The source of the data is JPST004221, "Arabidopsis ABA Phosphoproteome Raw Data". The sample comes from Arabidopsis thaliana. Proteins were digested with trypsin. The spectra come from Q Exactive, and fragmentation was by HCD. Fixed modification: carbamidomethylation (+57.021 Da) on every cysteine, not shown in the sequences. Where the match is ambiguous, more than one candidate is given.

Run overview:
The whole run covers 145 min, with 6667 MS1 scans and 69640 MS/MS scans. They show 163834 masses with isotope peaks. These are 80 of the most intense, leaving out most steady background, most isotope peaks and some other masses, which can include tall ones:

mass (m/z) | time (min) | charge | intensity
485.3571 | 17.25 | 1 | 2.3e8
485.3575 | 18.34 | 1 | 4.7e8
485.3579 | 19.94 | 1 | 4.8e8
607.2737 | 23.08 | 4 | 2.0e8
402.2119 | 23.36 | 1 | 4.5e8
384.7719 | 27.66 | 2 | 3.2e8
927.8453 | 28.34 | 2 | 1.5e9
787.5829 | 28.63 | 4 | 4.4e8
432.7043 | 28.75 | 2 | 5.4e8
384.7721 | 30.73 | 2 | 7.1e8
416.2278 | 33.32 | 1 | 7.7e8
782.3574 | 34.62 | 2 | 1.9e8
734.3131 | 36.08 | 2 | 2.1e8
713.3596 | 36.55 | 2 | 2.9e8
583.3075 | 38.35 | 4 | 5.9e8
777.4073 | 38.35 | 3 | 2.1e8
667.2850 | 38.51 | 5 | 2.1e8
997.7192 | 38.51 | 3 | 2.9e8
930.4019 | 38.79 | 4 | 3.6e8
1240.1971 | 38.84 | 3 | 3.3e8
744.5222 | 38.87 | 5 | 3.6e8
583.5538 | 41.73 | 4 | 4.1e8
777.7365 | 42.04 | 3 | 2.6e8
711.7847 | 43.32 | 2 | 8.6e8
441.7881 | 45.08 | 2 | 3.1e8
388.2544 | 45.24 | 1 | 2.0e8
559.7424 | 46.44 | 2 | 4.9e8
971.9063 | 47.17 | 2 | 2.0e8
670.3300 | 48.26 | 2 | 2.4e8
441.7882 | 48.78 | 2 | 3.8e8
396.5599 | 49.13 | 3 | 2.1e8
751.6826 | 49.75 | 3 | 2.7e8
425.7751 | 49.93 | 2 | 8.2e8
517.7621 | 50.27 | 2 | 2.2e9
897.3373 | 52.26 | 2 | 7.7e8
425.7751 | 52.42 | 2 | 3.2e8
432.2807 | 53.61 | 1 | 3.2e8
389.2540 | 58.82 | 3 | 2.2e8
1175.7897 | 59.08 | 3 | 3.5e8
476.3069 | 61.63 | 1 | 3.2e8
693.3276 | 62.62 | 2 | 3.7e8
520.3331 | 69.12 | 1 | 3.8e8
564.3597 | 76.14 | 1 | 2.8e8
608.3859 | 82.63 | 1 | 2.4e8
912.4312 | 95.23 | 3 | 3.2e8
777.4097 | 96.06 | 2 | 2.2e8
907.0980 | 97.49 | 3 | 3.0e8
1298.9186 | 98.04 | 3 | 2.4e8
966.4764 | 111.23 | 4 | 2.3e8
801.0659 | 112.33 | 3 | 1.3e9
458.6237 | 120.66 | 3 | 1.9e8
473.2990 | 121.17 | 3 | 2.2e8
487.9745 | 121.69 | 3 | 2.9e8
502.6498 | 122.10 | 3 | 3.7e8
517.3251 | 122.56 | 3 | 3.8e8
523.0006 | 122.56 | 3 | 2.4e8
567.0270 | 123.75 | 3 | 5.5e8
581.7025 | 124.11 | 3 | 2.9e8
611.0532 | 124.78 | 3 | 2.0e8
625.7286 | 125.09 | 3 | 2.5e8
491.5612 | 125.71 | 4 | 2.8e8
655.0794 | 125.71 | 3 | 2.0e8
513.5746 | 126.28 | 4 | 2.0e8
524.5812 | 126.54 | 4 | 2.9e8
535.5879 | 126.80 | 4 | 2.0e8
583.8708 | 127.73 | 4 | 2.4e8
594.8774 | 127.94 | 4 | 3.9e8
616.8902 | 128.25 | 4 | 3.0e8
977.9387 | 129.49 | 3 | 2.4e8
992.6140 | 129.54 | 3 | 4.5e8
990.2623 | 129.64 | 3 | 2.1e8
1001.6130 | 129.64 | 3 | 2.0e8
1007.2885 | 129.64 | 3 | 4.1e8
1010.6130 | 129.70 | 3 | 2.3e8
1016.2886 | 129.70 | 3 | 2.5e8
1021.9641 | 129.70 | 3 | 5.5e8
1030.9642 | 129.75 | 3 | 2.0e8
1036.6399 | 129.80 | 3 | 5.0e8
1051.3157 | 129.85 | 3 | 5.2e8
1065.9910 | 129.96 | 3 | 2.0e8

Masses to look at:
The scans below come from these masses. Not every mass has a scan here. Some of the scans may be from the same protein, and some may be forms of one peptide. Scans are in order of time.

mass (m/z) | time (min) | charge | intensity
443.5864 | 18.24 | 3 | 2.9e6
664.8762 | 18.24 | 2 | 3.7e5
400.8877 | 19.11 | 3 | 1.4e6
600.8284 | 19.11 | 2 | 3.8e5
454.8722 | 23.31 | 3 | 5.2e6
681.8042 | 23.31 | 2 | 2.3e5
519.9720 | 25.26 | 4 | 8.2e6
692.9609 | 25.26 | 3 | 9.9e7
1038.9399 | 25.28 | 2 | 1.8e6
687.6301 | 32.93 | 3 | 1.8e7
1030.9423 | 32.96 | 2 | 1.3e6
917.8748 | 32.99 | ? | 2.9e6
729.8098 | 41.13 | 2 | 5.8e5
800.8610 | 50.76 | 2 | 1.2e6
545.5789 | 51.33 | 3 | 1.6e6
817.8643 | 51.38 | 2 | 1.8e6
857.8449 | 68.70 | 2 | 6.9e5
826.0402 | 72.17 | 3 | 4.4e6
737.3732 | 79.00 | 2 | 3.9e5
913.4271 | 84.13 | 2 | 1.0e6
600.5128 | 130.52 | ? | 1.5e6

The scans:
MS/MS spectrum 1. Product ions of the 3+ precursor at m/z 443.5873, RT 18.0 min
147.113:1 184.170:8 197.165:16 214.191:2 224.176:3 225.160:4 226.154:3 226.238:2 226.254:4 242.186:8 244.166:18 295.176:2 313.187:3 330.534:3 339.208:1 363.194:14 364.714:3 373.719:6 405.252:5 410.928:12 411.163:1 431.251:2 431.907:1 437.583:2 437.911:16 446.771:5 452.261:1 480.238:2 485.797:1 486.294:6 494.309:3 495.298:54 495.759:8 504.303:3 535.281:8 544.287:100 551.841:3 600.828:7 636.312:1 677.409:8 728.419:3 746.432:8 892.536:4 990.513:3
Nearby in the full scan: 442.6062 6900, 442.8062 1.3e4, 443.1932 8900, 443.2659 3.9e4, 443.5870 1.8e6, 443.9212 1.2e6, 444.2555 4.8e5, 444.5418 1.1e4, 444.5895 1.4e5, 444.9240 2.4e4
Call: KIPPTRPKS[Phospho]PK (99%)
Fragment ions:
544.29: y9²⁺
495.30: y9-H3PO4²⁺
244.17: y2
437.91: precursor-NH3³⁺
363.19: y9³⁺
410.93: precursor-H3PO4³⁺
242.19: b2
495.76: y8²⁺
677.41: internal PPTRPK
535.28: y9-H2O²⁺
600.83: y10²⁺
446.77: y8-H3PO4²⁺
225.16: b2-NH3
892.54: y8-H3PO4
551.84: y10-H3PO4²⁺
990.51: y8
494.31: b9-H3PO4²⁺
226.15: y2-H2O
224.18: b2-H2O
313.19: y3-H3PO4
214.19: a2
437.58: precursor-H2O³⁺
411.16: y3
452.26: internal PPTR
636.31: y5
147.11: y1

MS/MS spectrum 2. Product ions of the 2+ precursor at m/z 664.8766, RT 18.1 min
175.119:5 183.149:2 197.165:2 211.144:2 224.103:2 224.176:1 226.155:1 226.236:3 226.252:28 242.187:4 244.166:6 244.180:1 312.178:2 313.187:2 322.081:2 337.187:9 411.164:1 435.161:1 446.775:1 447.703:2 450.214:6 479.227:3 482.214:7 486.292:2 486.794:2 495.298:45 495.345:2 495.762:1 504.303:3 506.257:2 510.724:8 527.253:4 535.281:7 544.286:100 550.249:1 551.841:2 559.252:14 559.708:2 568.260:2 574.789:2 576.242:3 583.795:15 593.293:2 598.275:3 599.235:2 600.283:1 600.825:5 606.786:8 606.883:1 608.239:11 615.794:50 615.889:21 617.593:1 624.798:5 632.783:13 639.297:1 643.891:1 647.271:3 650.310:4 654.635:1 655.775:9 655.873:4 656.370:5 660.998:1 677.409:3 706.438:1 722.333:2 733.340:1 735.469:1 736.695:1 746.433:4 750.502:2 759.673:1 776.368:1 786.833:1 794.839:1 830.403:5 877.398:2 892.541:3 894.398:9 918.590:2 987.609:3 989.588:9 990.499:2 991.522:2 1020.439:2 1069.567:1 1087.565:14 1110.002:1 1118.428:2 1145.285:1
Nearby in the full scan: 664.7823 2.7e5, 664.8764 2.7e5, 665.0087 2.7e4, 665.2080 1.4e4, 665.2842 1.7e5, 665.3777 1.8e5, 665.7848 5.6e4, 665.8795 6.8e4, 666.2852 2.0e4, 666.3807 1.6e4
The same neutral mass as scan 1, at another charge and at about the same time. Recurring here: scan 1's b2, y2, y3, y8²⁺, y9²⁺ and y10²⁺.
Call: KIPPTRPKS[Phospho]PK (98%)
Fragment ions:
544.29: y9²⁺
495.30: y9-H3PO4²⁺
615.89: precursor-H3PO4²⁺
1087.57: y9
989.59: y9-H3PO4
535.28: y9-H2O²⁺
244.17: y2
600.83: y10²⁺
656.37: precursor-NH3²⁺
242.19: b2
655.87: precursor-H2O²⁺
987.61: b9-H3PO4
892.54: y8-H3PO4
677.41: internal PPTRPK
551.84: y10-H3PO4²⁺
183.15: internal IP-CO
918.59: b8
211.14: internal IP
313.19: y3-H3PO4
411.16: y3
224.18: b2-H2O
446.78: y8-H3PO4²⁺
495.76: y8²⁺
226.16: y2-H2O
1069.57: y9-H2O

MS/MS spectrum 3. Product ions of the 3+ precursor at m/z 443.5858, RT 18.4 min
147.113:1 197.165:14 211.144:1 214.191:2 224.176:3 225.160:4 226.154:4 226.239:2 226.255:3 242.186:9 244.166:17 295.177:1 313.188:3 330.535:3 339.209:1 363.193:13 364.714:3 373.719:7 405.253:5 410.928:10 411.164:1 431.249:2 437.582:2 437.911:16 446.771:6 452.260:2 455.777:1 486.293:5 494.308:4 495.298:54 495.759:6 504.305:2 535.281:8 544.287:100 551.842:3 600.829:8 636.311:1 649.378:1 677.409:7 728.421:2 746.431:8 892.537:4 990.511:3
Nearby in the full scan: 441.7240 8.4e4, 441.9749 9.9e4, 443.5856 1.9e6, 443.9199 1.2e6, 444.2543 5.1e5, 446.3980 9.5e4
Same neutral mass as scan 2, in a different charge state and at about the same time. Shared peaks include that scan's b2, y2, y3, y8²⁺, y9²⁺ and y10²⁺.
Call: KIPPTRPKS[Phospho]PK (99%)
Fragment ions:
544.29: y9²⁺
495.30: y9-H3PO4²⁺
244.17: y2
437.91: precursor-NH3³⁺
363.19: y9³⁺
410.93: precursor-H3PO4³⁺
242.19: b2
535.28: y9-H2O²⁺
600.83: y10²⁺
677.41: internal PPTRPK
446.77: y8-H3PO4²⁺
495.76: y8²⁺
892.54: y8-H3PO4
494.31: b9-H3PO4²⁺
225.16: b2-NH3
226.15: y2-H2O
224.18: b2-H2O
313.19: y3-H3PO4
551.84: y10-H3PO4²⁺
990.51: y8
437.58: precursor-H2O³⁺
214.19: a2
452.26: internal PPTR
147.11: y1
636.31: y5
411.16: y3
211.14: internal IP

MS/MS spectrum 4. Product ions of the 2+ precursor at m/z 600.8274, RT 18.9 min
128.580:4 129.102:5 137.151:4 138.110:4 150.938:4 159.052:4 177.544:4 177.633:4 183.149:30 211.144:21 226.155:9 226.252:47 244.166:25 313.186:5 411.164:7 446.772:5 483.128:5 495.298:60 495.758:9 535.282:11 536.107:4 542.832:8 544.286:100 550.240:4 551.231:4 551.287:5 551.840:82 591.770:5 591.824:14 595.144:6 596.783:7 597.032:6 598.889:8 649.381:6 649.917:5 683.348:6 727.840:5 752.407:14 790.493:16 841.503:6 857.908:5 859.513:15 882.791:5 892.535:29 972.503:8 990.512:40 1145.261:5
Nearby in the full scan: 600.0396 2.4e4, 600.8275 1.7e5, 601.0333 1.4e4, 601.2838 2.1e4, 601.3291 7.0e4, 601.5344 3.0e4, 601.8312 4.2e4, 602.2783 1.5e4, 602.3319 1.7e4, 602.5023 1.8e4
Against scan 3, the neutral mass is about 128.10 Da lighter. Shared peaks include that scan's y2, y3, y8, y8²⁺ and y9²⁺.
Call: IPPTRPKS[Phospho]PK (90%)
Fragment ions:
544.29: y9²⁺
551.84: precursor-H3PO4²⁺
495.30: y9-H3PO4²⁺
990.51: y8
183.15: a2
892.54: y8-H3PO4
244.17: y2
211.14: b2
790.49: b7
859.51: b8-H3PO4
591.82: precursor-H2O²⁺
535.28: y9-H2O²⁺
226.16: y2-H2O
495.76: y8²⁺
972.50: y8-H2O
411.16: y3
313.19: y3-H3PO4
446.77: y8-H3PO4²⁺
129.10: y1-H2O

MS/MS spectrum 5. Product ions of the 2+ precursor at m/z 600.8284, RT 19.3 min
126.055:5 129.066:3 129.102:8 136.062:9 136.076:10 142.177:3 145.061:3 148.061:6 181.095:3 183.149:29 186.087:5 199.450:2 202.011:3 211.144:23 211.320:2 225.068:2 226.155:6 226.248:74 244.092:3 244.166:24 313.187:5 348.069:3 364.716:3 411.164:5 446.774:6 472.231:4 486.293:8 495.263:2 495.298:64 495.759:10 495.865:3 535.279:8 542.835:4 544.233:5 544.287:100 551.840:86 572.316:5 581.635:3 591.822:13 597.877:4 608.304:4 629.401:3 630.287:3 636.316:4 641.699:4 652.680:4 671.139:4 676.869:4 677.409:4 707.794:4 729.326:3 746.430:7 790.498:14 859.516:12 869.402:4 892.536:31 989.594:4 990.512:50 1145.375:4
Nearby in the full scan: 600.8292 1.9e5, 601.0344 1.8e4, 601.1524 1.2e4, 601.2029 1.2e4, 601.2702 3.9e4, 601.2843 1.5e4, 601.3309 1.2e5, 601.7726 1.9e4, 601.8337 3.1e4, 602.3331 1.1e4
Same precursor as scan 4 and at about the same time. Shared peaks include scan 4's b2, b7, y2, y3, y8, y8²⁺ and y9²⁺.
Call: IPPTRPKS[Phospho]PK (99%)
Fragment ions:
544.29: y9²⁺
551.84: precursor-H3PO4²⁺
495.30: y9-H3PO4²⁺
990.51: y8
892.54: y8-H3PO4
183.15: a2
244.17: y2
211.14: b2
790.50: b7
591.82: precursor-H2O²⁺
859.52: b8-H3PO4
495.76: y8²⁺
129.10: y1-H2O
535.28: y9-H2O²⁺
446.77: y8-H3PO4²⁺
226.16: y2-H2O
411.16: y3
313.19: y3-H3PO4
677.41: internal PPTRPK
636.32: y5
989.59: y9-H3PO4

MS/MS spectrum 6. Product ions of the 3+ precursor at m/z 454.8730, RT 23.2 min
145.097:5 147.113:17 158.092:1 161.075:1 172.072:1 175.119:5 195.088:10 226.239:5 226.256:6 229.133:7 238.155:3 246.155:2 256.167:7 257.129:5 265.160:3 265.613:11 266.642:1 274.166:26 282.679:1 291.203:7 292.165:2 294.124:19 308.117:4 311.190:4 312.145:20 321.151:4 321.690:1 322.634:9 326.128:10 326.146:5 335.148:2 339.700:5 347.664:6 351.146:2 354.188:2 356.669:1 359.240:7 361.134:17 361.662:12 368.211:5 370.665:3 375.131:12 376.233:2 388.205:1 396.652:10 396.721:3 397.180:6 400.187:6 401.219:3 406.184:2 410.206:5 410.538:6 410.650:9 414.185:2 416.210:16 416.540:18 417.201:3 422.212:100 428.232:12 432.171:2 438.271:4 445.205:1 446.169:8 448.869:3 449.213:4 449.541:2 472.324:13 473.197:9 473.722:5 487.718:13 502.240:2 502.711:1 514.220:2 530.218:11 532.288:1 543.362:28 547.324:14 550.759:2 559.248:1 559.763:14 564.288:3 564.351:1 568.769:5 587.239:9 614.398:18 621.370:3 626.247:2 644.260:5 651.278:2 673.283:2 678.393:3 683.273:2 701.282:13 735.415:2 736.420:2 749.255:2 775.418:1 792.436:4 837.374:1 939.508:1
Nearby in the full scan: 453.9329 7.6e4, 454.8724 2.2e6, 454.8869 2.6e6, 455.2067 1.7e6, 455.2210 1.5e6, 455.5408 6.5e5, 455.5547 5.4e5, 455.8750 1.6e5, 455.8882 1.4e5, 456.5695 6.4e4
Call: IGDEDGNVDETAK (90%)
Fragment ions:
147.11: y1
701.28: b7
530.22: b5
587.24: b6
397.18: b4-H2O
417.20: y8²⁺
448.87: precursor-H2O³⁺
673.28: a7
683.27: b7-H2O

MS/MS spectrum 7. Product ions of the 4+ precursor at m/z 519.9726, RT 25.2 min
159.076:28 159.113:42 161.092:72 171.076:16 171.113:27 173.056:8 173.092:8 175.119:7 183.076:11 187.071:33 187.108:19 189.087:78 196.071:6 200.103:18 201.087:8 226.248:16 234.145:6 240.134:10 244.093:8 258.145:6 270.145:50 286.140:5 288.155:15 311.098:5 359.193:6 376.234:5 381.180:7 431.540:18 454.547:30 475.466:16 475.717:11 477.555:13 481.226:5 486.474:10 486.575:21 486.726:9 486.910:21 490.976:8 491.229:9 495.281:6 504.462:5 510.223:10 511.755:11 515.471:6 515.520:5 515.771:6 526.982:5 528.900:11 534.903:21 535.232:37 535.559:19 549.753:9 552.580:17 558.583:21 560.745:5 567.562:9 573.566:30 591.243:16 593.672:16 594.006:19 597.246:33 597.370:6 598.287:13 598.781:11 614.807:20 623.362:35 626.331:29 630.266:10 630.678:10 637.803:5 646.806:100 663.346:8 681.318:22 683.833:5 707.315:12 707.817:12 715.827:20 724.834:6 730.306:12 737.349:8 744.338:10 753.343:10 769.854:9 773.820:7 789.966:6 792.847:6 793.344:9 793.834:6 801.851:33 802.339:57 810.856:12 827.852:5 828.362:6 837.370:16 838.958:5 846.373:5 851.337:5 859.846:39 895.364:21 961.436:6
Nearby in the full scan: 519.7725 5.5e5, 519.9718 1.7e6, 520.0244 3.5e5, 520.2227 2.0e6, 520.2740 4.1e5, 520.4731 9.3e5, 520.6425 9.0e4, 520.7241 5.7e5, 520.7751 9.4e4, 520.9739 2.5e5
Call: TSVADGSS[Phospho]PPHSHNIEM[Oxidation]SK (99%)
Fragment ions:
646.81: y11²⁺
189.09: b2
161.09: a2
802.34: y14²⁺
270.15: b3-H2O
159.11: internal SV-CO
859.85: y15²⁺
187.07: internal AD
597.25: y16³⁺
573.57: y15³⁺
159.08: internal AD-CO
171.11: internal VA
681.32: y12-H3PO4²⁺
895.36: y16²⁺
614.81: y11-CH4SO²⁺
187.11: internal SV
431.54: y11³⁺
171.08: b2-H2O
288.16: b3
810.86: y15-H3PO4²⁺
730.31: y12²⁺
240.13: internal SVA-H2O
510.22: y4
753.34: y14-H3PO4²⁺
630.27: y17³⁺
549.75: y9²⁺
173.06: internal DG
737.35: y6
244.09: internal ADG
773.82: y13²⁺
381.18: y3
724.83: y13-H3PO4²⁺
961.44: y8
258.15: internal SVA
515.47: precursor-H2O⁴⁺
359.19: b4
234.15: y2
846.37: y16-H3PO4²⁺
851.34: y15-NH3²⁺
286.14: internal VAD
637.80: y11-H2O²⁺
481.23: y8²⁺
827.85: y15-CH4SO²⁺

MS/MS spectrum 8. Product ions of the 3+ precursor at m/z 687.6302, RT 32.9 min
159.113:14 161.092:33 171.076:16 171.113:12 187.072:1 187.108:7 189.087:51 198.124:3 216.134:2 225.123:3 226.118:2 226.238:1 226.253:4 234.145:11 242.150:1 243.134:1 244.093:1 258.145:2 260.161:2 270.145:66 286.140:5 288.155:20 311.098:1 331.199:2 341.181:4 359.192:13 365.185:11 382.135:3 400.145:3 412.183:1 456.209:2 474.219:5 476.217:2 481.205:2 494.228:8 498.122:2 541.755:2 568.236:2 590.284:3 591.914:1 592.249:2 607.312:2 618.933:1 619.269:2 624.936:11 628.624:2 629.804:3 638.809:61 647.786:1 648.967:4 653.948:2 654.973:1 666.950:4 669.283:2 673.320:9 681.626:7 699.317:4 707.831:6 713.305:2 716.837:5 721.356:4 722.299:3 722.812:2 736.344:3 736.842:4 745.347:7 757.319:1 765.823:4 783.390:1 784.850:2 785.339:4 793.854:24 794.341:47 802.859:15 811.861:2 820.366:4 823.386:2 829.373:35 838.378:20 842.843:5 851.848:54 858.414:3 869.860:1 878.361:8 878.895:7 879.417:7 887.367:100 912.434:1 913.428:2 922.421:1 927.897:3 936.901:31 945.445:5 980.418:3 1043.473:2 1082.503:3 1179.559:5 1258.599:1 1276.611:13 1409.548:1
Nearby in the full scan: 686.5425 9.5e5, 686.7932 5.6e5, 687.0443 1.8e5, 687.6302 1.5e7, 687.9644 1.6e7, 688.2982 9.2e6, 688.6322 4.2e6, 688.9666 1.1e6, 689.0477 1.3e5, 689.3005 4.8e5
Relative to scan 7, the neutral mass is about 15.99 Da lighter. Shared peaks include scan 7's b2, b3, b4 and y2. Shifted by that mass, divided by the ion's charge: that scan's y3 to 365.19, y4 to 494.23, y6 to 721.36, y8 to 945.45, y9²⁺ to 541.76.
Call: TSVADGSS[Phospho]PPHSHNIEMSK (99%)
Fragment ions:
887.37: y16²⁺
270.15: b3-H2O
638.81: y11²⁺
851.85: y15²⁺
189.09: b2
794.34: y14²⁺
161.09: a2
936.90: y17²⁺
288.16: b3
838.38: y16-H3PO4²⁺
171.08: b2-H2O
802.86: y15-H3PO4²⁺
159.11: internal SV-CO
359.19: b4
1276.61: y11
171.11: internal VA
234.15: y2
365.19: y3
624.94: y17³⁺
673.32: y12-H3PO4²⁺
878.36: y16-H2O²⁺
494.23: y4
187.11: internal SV
681.63: precursor-H2O³⁺
745.35: y14-H3PO4²⁺
286.14: internal VAD
842.84: y15-H2O²⁺
474.22: b5
945.45: y8
716.84: y13-H3PO4²⁺
1179.56: y10
765.82: y13²⁺
721.36: y6
341.18: b4-H2O
858.41: y7
980.42: y18²⁺
1082.50: y9
629.80: y11-H2O²⁺
225.12: internal IE-H2O
590.28: y10²⁺
927.90: y17-H2O²⁺
541.76: y9²⁺
258.15: internal SVA
713.31: y12-H2O²⁺
456.21: b5-H2O
607.31: y5
216.13: y2-H2O
260.16: a3
331.20: a4
476.22: y4-H2O
592.25: y16³⁺+i
653.95: y18³⁺
1258.60: y11-H2O
243.13: internal IE
187.07: internal AD
244.09: internal ADG
654.97: precursor-H3PO4³⁺
591.91: y16³⁺

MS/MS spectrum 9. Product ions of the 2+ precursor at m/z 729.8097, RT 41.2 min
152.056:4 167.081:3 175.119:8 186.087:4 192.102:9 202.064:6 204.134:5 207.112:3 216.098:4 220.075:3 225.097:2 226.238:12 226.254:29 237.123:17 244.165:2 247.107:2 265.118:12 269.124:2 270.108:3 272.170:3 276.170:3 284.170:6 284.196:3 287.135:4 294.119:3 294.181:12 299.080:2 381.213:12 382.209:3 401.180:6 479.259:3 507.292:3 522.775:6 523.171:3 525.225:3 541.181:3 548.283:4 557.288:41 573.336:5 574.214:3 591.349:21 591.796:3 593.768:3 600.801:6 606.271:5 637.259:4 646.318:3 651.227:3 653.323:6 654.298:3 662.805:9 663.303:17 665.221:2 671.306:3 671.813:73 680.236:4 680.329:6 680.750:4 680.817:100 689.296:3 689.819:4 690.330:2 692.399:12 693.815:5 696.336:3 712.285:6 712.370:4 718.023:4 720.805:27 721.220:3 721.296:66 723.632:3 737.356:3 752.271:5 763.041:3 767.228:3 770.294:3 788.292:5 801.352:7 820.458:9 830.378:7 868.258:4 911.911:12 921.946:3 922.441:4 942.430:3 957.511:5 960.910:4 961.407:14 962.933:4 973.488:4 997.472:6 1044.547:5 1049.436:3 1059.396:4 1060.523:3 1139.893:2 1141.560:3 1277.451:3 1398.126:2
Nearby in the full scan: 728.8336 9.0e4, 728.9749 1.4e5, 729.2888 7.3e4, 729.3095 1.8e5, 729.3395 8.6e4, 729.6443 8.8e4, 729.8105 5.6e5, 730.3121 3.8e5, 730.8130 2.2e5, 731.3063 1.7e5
Call: CSS[Phospho]SHQTPLSFK (95%)
Fragment ions:
680.82: precursor-H3PO4²⁺
721.30: precursor-NH3²⁺
557.29: y10-H3PO4²⁺
720.81: precursor-H2O²⁺
591.35: y5
294.18: y2
692.40: y6
381.21: y3
820.46: y7
522.78: y9²⁺
600.80: y11-H3PO4²⁺
957.51: y8
1044.55: y9
573.34: y5-H2O
606.27: y10²⁺
868.26: b7
276.17: y2-H2O
767.23: b6
220.08: a2
479.26: y8²⁺
574.21: b10-H2O²⁺
541.18: b5-H3PO4
770.29: b7-H3PO4
225.10: internal SH

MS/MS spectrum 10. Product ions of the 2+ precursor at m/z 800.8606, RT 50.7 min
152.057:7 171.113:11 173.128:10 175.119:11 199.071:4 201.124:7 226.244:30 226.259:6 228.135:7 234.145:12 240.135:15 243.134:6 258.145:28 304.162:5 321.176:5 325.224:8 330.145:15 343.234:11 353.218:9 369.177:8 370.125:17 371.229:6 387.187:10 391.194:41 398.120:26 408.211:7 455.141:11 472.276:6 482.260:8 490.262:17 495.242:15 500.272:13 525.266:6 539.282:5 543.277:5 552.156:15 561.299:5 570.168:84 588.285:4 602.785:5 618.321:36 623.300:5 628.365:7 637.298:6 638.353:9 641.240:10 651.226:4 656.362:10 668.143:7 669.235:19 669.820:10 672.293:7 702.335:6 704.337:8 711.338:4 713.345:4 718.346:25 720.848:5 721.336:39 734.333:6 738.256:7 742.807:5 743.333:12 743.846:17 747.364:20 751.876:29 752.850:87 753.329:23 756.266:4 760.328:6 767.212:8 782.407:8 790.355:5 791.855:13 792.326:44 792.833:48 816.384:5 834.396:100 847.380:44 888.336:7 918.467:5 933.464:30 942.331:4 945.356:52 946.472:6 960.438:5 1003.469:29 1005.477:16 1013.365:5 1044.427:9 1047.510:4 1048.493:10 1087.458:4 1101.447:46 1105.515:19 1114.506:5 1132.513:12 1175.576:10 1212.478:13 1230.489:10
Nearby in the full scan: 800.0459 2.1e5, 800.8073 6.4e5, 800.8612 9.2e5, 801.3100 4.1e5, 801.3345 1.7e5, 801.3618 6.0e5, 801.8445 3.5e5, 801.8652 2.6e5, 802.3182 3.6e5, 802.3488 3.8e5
Call: LGSLEGVGS[Phospho]PESSSSK (99%)
Fragment ions:
945.36: y9
1101.45: y11
847.38: y9-H3PO4
721.34: y7
1003.47: y11-H3PO4
751.88: precursor-H3PO4²⁺
258.15: b3
240.14: b3-H2O
495.24: y5
791.86: precursor-H2O²⁺
500.27: b5
1212.48: y12-H2O
234.15: y2
1132.51: y12-H3PO4
343.23: a4
171.11: b2
1230.49: y12
656.36: b7
387.19: internal GSLE
353.22: b4-H2O
1044.43: y10
638.35: b7-H2O
482.26: b5-H2O
782.41: b9-H3PO4
888.34: y8
672.29: y13²⁺
408.21: y4
628.37: a7
472.28: a5
371.23: b4
321.18: y3
790.36: y8-H3PO4
623.30: y13-H3PO4²⁺
539.28: b6-H2O

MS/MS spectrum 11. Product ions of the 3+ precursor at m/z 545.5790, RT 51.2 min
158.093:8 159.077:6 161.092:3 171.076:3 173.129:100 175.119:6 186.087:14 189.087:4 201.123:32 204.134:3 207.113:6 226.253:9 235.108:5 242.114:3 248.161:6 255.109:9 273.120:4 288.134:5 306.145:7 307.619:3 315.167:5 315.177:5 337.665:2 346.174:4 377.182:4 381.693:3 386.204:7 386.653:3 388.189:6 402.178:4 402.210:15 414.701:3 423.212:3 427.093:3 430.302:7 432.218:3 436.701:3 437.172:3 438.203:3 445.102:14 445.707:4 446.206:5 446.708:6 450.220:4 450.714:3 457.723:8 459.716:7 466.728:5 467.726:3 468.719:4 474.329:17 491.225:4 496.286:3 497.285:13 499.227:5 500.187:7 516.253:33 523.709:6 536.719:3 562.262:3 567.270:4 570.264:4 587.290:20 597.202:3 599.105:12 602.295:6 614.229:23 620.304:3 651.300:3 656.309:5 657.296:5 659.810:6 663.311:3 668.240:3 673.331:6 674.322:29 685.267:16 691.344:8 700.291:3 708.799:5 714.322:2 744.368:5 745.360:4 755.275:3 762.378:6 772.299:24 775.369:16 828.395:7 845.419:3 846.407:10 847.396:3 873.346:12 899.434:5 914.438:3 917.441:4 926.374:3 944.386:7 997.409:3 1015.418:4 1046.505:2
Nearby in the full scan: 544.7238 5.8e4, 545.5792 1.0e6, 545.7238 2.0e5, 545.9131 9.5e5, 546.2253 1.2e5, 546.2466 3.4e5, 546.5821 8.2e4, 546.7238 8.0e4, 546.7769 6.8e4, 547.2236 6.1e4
Call: SLNASFAATSANSAS[Phospho]R (80%) or SLNASFAATSANS[Phospho]ASR (15%)
The doubt is over which residue is modified.
Fragment ions (best match):
173.13: a2
516.25: y5-H3PO4
201.12: b2
674.32: b7-NH3
772.30: y7
614.23: y5
587.29: y6-H3PO4
775.37: y8-H3PO4
685.27: y6
402.21: y4-H3PO4
186.09: internal NA
873.35: y8
846.41: b9-NH3
255.11: internal NAS-H2O
158.09: y1-NH3
691.34: b7
500.19: y4
386.20: b4
306.15: internal ASF
944.39: y9
673.33: b7-H2O
762.38: b8
388.19: y8-H3PO4²⁺
207.11: internal SF-CO
159.08: internal AS
175.12: y1
602.30: b6-H2O
315.18: y3-H3PO4
315.17: b3
744.37: b8-H2O
235.11: internal SF
708.80: y14-H2O²⁺
288.13: internal ASF-H2O
273.12: internal NAS
1015.42: y10
377.18: internal ASFA
917.44: y10-H3PO4
189.09: internal TS
997.41: y10-H2O
597.20: y5-NH3
926.37: y9-H2O
620.30: b6
386.65: y7²⁺
161.09: internal TS-CO
755.28: y7-NH3
307.62: y5²⁺
845.42: b9-H2O
668.24: y6-NH3
171.08: internal TS-H2O
337.67: y7-H3PO4²⁺

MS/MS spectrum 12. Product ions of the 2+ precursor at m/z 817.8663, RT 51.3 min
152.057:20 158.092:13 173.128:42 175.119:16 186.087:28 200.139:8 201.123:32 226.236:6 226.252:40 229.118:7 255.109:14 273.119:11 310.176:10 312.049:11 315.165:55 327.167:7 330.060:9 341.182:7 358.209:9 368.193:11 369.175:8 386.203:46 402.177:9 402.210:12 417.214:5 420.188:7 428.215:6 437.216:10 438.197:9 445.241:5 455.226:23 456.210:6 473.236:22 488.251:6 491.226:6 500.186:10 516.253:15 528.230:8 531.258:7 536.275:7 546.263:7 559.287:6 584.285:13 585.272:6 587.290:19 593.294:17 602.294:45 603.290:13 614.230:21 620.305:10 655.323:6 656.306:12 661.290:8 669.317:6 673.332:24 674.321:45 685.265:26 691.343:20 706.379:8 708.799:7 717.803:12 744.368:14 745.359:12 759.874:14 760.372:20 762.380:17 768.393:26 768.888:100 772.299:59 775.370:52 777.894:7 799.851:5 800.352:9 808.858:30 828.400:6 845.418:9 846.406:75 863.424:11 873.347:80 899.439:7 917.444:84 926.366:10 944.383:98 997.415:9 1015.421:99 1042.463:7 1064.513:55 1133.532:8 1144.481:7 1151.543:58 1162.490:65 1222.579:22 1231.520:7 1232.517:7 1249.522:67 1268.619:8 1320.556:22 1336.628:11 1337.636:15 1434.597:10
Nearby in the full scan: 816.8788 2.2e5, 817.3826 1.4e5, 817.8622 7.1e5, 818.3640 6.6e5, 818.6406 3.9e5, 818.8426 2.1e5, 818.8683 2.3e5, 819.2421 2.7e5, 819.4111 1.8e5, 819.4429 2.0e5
Call: SLNASFAATSANS[Phospho]ASR (90%) or SLNASFAATSANSAS[Phospho]R (5%)
The doubt is over which residue is modified.
Fragment ions (best match):
1015.42: y10
944.38: y9
917.44: y10-H3PO4
873.35: y8
846.41: b9-NH3
1249.52: y12
1162.49: y11
772.30: y7
1151.54: y12-H3PO4
1064.51: y11-H3PO4
315.17: b3
775.37: y8-H3PO4
386.20: b4
602.29: b6-H2O
674.32: b7-NH3
173.13: a2
201.12: b2
808.86: precursor-H2O²⁺
186.09: internal NA
685.27: y6
673.33: b7-H2O
455.23: b5-H2O
473.24: b5
1222.58: y13-H3PO4
1320.56: y13
614.23: y5
691.34: b7
587.29: y6-H3PO4
762.38: b8
175.12: y1
1337.64: y14-H3PO4+i
516.25: y5-H3PO4
255.11: internal NAS-H2O
744.37: b8-H2O
158.09: y1-NH3
717.80: y14²⁺
745.36: b8-NH3
402.21: y4-H3PO4
1336.63: y14-H3PO4
368.19: b4-H2O
863.42: b9
273.12: internal NAS
500.19: y4
620.31: b6
926.37: y9-H2O
1434.60: y14
845.42: b9-H2O
997.42: y10-H2O
358.21: a4
369.18: b4-NH3
708.80: y14-H2O²⁺
1232.52: y12-H2O+i
1231.52: y12-H2O
420.19: internal NASF
1144.48: y11-H2O
456.21: b5-NH3
445.24: a5

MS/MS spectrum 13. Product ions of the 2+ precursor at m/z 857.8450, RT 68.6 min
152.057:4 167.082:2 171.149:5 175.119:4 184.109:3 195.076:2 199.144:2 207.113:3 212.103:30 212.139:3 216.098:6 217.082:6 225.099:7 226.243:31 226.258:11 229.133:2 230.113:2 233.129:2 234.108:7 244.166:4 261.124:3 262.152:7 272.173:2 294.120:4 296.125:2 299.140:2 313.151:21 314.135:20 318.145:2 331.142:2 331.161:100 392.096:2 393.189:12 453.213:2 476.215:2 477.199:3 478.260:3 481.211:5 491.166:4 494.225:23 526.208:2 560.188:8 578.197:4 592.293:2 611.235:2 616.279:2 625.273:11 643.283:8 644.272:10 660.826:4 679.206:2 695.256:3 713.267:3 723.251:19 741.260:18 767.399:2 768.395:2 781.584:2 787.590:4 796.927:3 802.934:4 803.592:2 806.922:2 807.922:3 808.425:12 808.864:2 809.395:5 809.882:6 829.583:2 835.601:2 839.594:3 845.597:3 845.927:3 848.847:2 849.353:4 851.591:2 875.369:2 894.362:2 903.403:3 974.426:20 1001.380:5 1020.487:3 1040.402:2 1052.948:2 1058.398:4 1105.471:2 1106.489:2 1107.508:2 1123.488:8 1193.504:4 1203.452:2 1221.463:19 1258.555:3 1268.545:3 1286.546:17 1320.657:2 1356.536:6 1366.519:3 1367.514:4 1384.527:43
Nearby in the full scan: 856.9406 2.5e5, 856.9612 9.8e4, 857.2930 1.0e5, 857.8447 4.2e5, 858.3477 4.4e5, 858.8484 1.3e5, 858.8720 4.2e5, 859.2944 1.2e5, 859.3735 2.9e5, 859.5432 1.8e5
Call: SHS[Phospho]VSYPYGYYPNT (95%)
Fragment ions:
331.16: y3
1384.53: b11
212.10: internal PN
494.23: y4
313.15: y3-H2O
314.14: y3-NH3
974.43: y8
723.25: b6-H2O
1221.46: b10
741.26: b6
1286.55: b11-H3PO4
393.19: b4-H3PO4
644.27: internal PYGYY
560.19: b5-H2O
643.28: b6-H3PO4
1123.49: b10-H3PO4
234.11: y2
225.10: b2
217.08: y2-NH3
216.10: y2-H2O
1356.54: a11
1001.38: b8
481.21: internal YPYG
578.20: b5
1058.40: b9
491.17: b4
1367.51: b11-H2O+i
294.12: b3-H3PO4
1366.52: b11-H2O
713.27: a6
477.20: y4-NH3
903.40: b8-H3PO4
261.12: internal YP
184.11: internal PN-CO
392.10: b3
233.13: internal YP-CO
318.15: internal PYG
476.22: y4-H2O
1203.45: b10-H2O
611.24: b10²⁺

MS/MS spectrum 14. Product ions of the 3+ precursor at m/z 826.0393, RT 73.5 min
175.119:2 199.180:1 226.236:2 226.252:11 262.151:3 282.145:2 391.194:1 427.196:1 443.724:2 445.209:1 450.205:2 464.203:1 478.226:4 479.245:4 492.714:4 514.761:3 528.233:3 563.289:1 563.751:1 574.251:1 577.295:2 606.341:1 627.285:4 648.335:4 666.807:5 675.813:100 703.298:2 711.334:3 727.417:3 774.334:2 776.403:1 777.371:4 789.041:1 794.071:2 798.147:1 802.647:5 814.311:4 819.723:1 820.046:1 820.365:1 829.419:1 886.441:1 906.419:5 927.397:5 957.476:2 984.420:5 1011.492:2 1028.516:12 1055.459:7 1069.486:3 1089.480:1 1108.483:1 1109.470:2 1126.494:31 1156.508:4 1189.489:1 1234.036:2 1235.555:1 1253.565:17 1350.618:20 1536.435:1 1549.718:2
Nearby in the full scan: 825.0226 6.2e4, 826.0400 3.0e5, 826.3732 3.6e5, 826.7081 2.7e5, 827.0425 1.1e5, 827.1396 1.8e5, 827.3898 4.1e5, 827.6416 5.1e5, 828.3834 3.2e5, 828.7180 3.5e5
Call: KFS[Phospho]EQNIGAAPPSYEEAVSESR (99%)
Fragment ions:
675.81: y12²⁺
1126.49: b10
1350.62: y12
1253.57: y11
1028.52: b10-H3PO4
1055.46: b9
906.42: y8
984.42: b8
666.81: y12-H2O²⁺
927.40: b7
627.29: y11²⁺
478.23: y4
1156.51: y10
648.34: y6
814.31: b6
479.25: b9-H3PO4²⁺
777.37: y7
492.71: b8²⁺
528.23: b9²⁺
262.15: y2
711.33: y13²⁺
514.76: b10-H3PO4²⁺
1069.49: y9
1109.47: b10-NH3
577.30: y5
443.72: b8-H3PO4²⁺
957.48: b9-H3PO4
703.30: internal PPSYEE
282.15: internal PPS
175.12: y1
1549.72: y15
1108.48: b10-H2O
1235.56: y11-H2O
391.19: y3
574.25: internal PPSYE
464.20: b7²⁺
820.37: precursor-NH3³⁺
829.42: b7-H3PO4
563.75: b10²⁺
886.44: b8-H3PO4
563.29: b11-H3PO4²⁺
445.21: internal PPSY

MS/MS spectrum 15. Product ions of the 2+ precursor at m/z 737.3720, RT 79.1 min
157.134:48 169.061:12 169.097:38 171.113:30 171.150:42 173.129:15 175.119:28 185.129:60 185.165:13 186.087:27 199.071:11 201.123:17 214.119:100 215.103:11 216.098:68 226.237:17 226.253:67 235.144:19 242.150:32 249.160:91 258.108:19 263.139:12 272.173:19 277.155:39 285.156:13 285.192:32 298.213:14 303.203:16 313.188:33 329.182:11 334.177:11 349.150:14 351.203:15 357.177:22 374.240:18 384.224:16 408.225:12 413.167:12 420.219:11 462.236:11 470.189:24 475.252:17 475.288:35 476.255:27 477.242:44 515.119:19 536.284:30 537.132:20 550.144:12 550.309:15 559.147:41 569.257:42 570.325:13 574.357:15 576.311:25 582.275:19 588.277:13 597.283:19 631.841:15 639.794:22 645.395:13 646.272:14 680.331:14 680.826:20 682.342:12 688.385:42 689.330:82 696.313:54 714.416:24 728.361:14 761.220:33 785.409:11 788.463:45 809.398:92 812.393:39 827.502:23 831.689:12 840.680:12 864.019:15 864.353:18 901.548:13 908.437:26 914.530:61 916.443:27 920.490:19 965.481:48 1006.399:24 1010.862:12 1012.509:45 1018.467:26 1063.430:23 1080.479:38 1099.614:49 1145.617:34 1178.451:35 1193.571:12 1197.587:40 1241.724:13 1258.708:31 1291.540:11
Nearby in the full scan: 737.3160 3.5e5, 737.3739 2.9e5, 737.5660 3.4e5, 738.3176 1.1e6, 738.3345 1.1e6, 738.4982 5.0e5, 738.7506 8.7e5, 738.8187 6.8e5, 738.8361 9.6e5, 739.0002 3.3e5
Call: LYGQSIS[Phospho]AVTAGVK (99%)
Fragment ions:
249.16: a2
914.53: y10-H3PO4
1099.61: y12-H3PO4
1012.51: y10
688.39: precursor-H3PO4²⁺
1197.59: y12
812.39: y8
277.16: b2
475.29: y5
285.19: y3-H2O
714.42: y8-H3PO4
827.50: y9-H3PO4
680.83: y13²⁺
374.24: y4
303.20: y3
550.31: y12-H3PO4²⁺
574.36: y6
631.84: y13-H3PO4²⁺
349.15: internal YGQ
728.36: precursor-H2O²⁺
645.40: y7
462.24: b4
334.18: b3
329.18: internal QSI

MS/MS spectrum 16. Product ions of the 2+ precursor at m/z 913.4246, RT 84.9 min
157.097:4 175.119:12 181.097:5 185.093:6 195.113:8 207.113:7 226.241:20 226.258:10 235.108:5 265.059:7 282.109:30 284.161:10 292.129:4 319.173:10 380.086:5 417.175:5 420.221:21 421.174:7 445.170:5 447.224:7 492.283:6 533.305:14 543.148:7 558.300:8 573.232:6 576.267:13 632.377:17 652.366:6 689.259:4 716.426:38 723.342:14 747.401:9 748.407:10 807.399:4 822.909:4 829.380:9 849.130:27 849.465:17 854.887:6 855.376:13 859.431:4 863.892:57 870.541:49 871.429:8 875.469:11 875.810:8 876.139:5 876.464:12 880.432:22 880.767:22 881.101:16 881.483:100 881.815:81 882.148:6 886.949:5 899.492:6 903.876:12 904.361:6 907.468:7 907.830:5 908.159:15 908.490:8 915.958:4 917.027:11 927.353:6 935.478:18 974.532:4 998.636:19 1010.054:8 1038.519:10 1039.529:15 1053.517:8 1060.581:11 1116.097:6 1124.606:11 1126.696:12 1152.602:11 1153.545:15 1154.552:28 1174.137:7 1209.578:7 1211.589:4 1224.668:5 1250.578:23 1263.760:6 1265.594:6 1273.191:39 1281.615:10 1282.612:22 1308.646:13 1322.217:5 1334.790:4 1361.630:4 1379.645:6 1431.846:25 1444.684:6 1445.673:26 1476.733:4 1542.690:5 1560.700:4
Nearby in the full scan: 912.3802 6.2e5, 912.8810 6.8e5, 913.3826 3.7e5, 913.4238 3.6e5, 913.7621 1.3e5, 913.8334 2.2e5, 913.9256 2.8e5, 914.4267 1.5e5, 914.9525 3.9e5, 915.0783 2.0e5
Call: SPVYEPLLSDS[Phospho]PNATR (50%) or SPVYEPLLS[Phospho]DSPNATR (45%)
The doubt is over which residue is modified.
Fragment ions (best match):
881.48: b8-H2O
1250.58: y11
576.27: b5
175.12: y1
1152.60: y11-H3PO4
284.16: b3
829.38: y8-H3PO4
558.30: y5
447.22: b4
185.09: b2
927.35: y8
899.49: b8
1542.69: y13
157.10: a2

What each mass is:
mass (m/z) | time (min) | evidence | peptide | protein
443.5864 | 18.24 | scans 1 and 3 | KIPPTRPKS[Phospho]PK | WDL5
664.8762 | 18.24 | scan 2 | KIPPTRPKS[Phospho]PK | WDL5
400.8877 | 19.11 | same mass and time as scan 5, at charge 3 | IPPTRPKS[Phospho]PK | WDL5
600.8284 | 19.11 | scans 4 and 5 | IPPTRPKS[Phospho]PK | WDL5
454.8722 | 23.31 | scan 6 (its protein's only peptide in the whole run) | IGDEDGNVDETAK | Uncharacterized protein (A0A384L5A7) (rests on one peptide)
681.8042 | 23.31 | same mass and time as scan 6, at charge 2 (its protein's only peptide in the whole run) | IGDEDGNVDETAK | Uncharacterized protein (A0A384L5A7) (rests on one peptide)
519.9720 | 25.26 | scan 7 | TSVADGSS[Phospho]PPHSHNIEM[Oxidation]SK | SYP122
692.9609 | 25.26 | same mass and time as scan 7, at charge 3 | TSVADGSS[Phospho]PPHSHNIEM[Oxidation]SK | SYP122
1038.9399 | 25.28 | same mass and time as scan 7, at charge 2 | TSVADGSS[Phospho]PPHSHNIEM[Oxidation]SK | SYP122
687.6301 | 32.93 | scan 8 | TSVADGSS[Phospho]PPHSHNIEMSK | SYP122
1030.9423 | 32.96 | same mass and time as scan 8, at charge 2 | TSVADGSS[Phospho]PPHSHNIEMSK | SYP122
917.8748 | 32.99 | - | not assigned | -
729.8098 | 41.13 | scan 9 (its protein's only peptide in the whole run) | CSS[Phospho]SHQTPLSFK | hypothetical protein (A0A7G2EQP8) (rests on one peptide)
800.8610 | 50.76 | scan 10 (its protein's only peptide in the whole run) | LGSLEGVGS[Phospho]PESSSSK | CRN (rests on one peptide)
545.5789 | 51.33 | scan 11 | SLNASFAATSANSAS[Phospho]R (site uncertain) | SLY1
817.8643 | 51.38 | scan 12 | SLNASFAATSANS[Phospho]ASR (site uncertain) | SLY1
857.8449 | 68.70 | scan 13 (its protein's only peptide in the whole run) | SHS[Phospho]VSYPYGYYPNT | NHL domain-containing protein (A0A5S9WTF8) (rests on one peptide)
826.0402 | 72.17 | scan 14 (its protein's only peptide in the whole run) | KFS[Phospho]EQNIGAAPPSYEEAVSESR | EPSIN3 (rests on one peptide)
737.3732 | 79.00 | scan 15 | LYGQSIS[Phospho]AVTAGVK | SLY1
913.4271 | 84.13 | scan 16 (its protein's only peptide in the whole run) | SPVYEPLLSDS[Phospho]PNATR (site uncertain) | ALA2 (rests on one peptide)
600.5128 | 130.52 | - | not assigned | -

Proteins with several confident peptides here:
- Scans 1, 2, 3, 4 and 5: 2 peptides of Protein WVD2-like 5 (WDL5, Q94C48). These scans cover residues 281-291 of its 437 residues.
- Scans 11, 12 and 15: 2 peptides of SEC1 family transport protein SLY1 (SLY1, Q9SL48). These scans cover residues 466-481 and 491-504 of its 627 residues.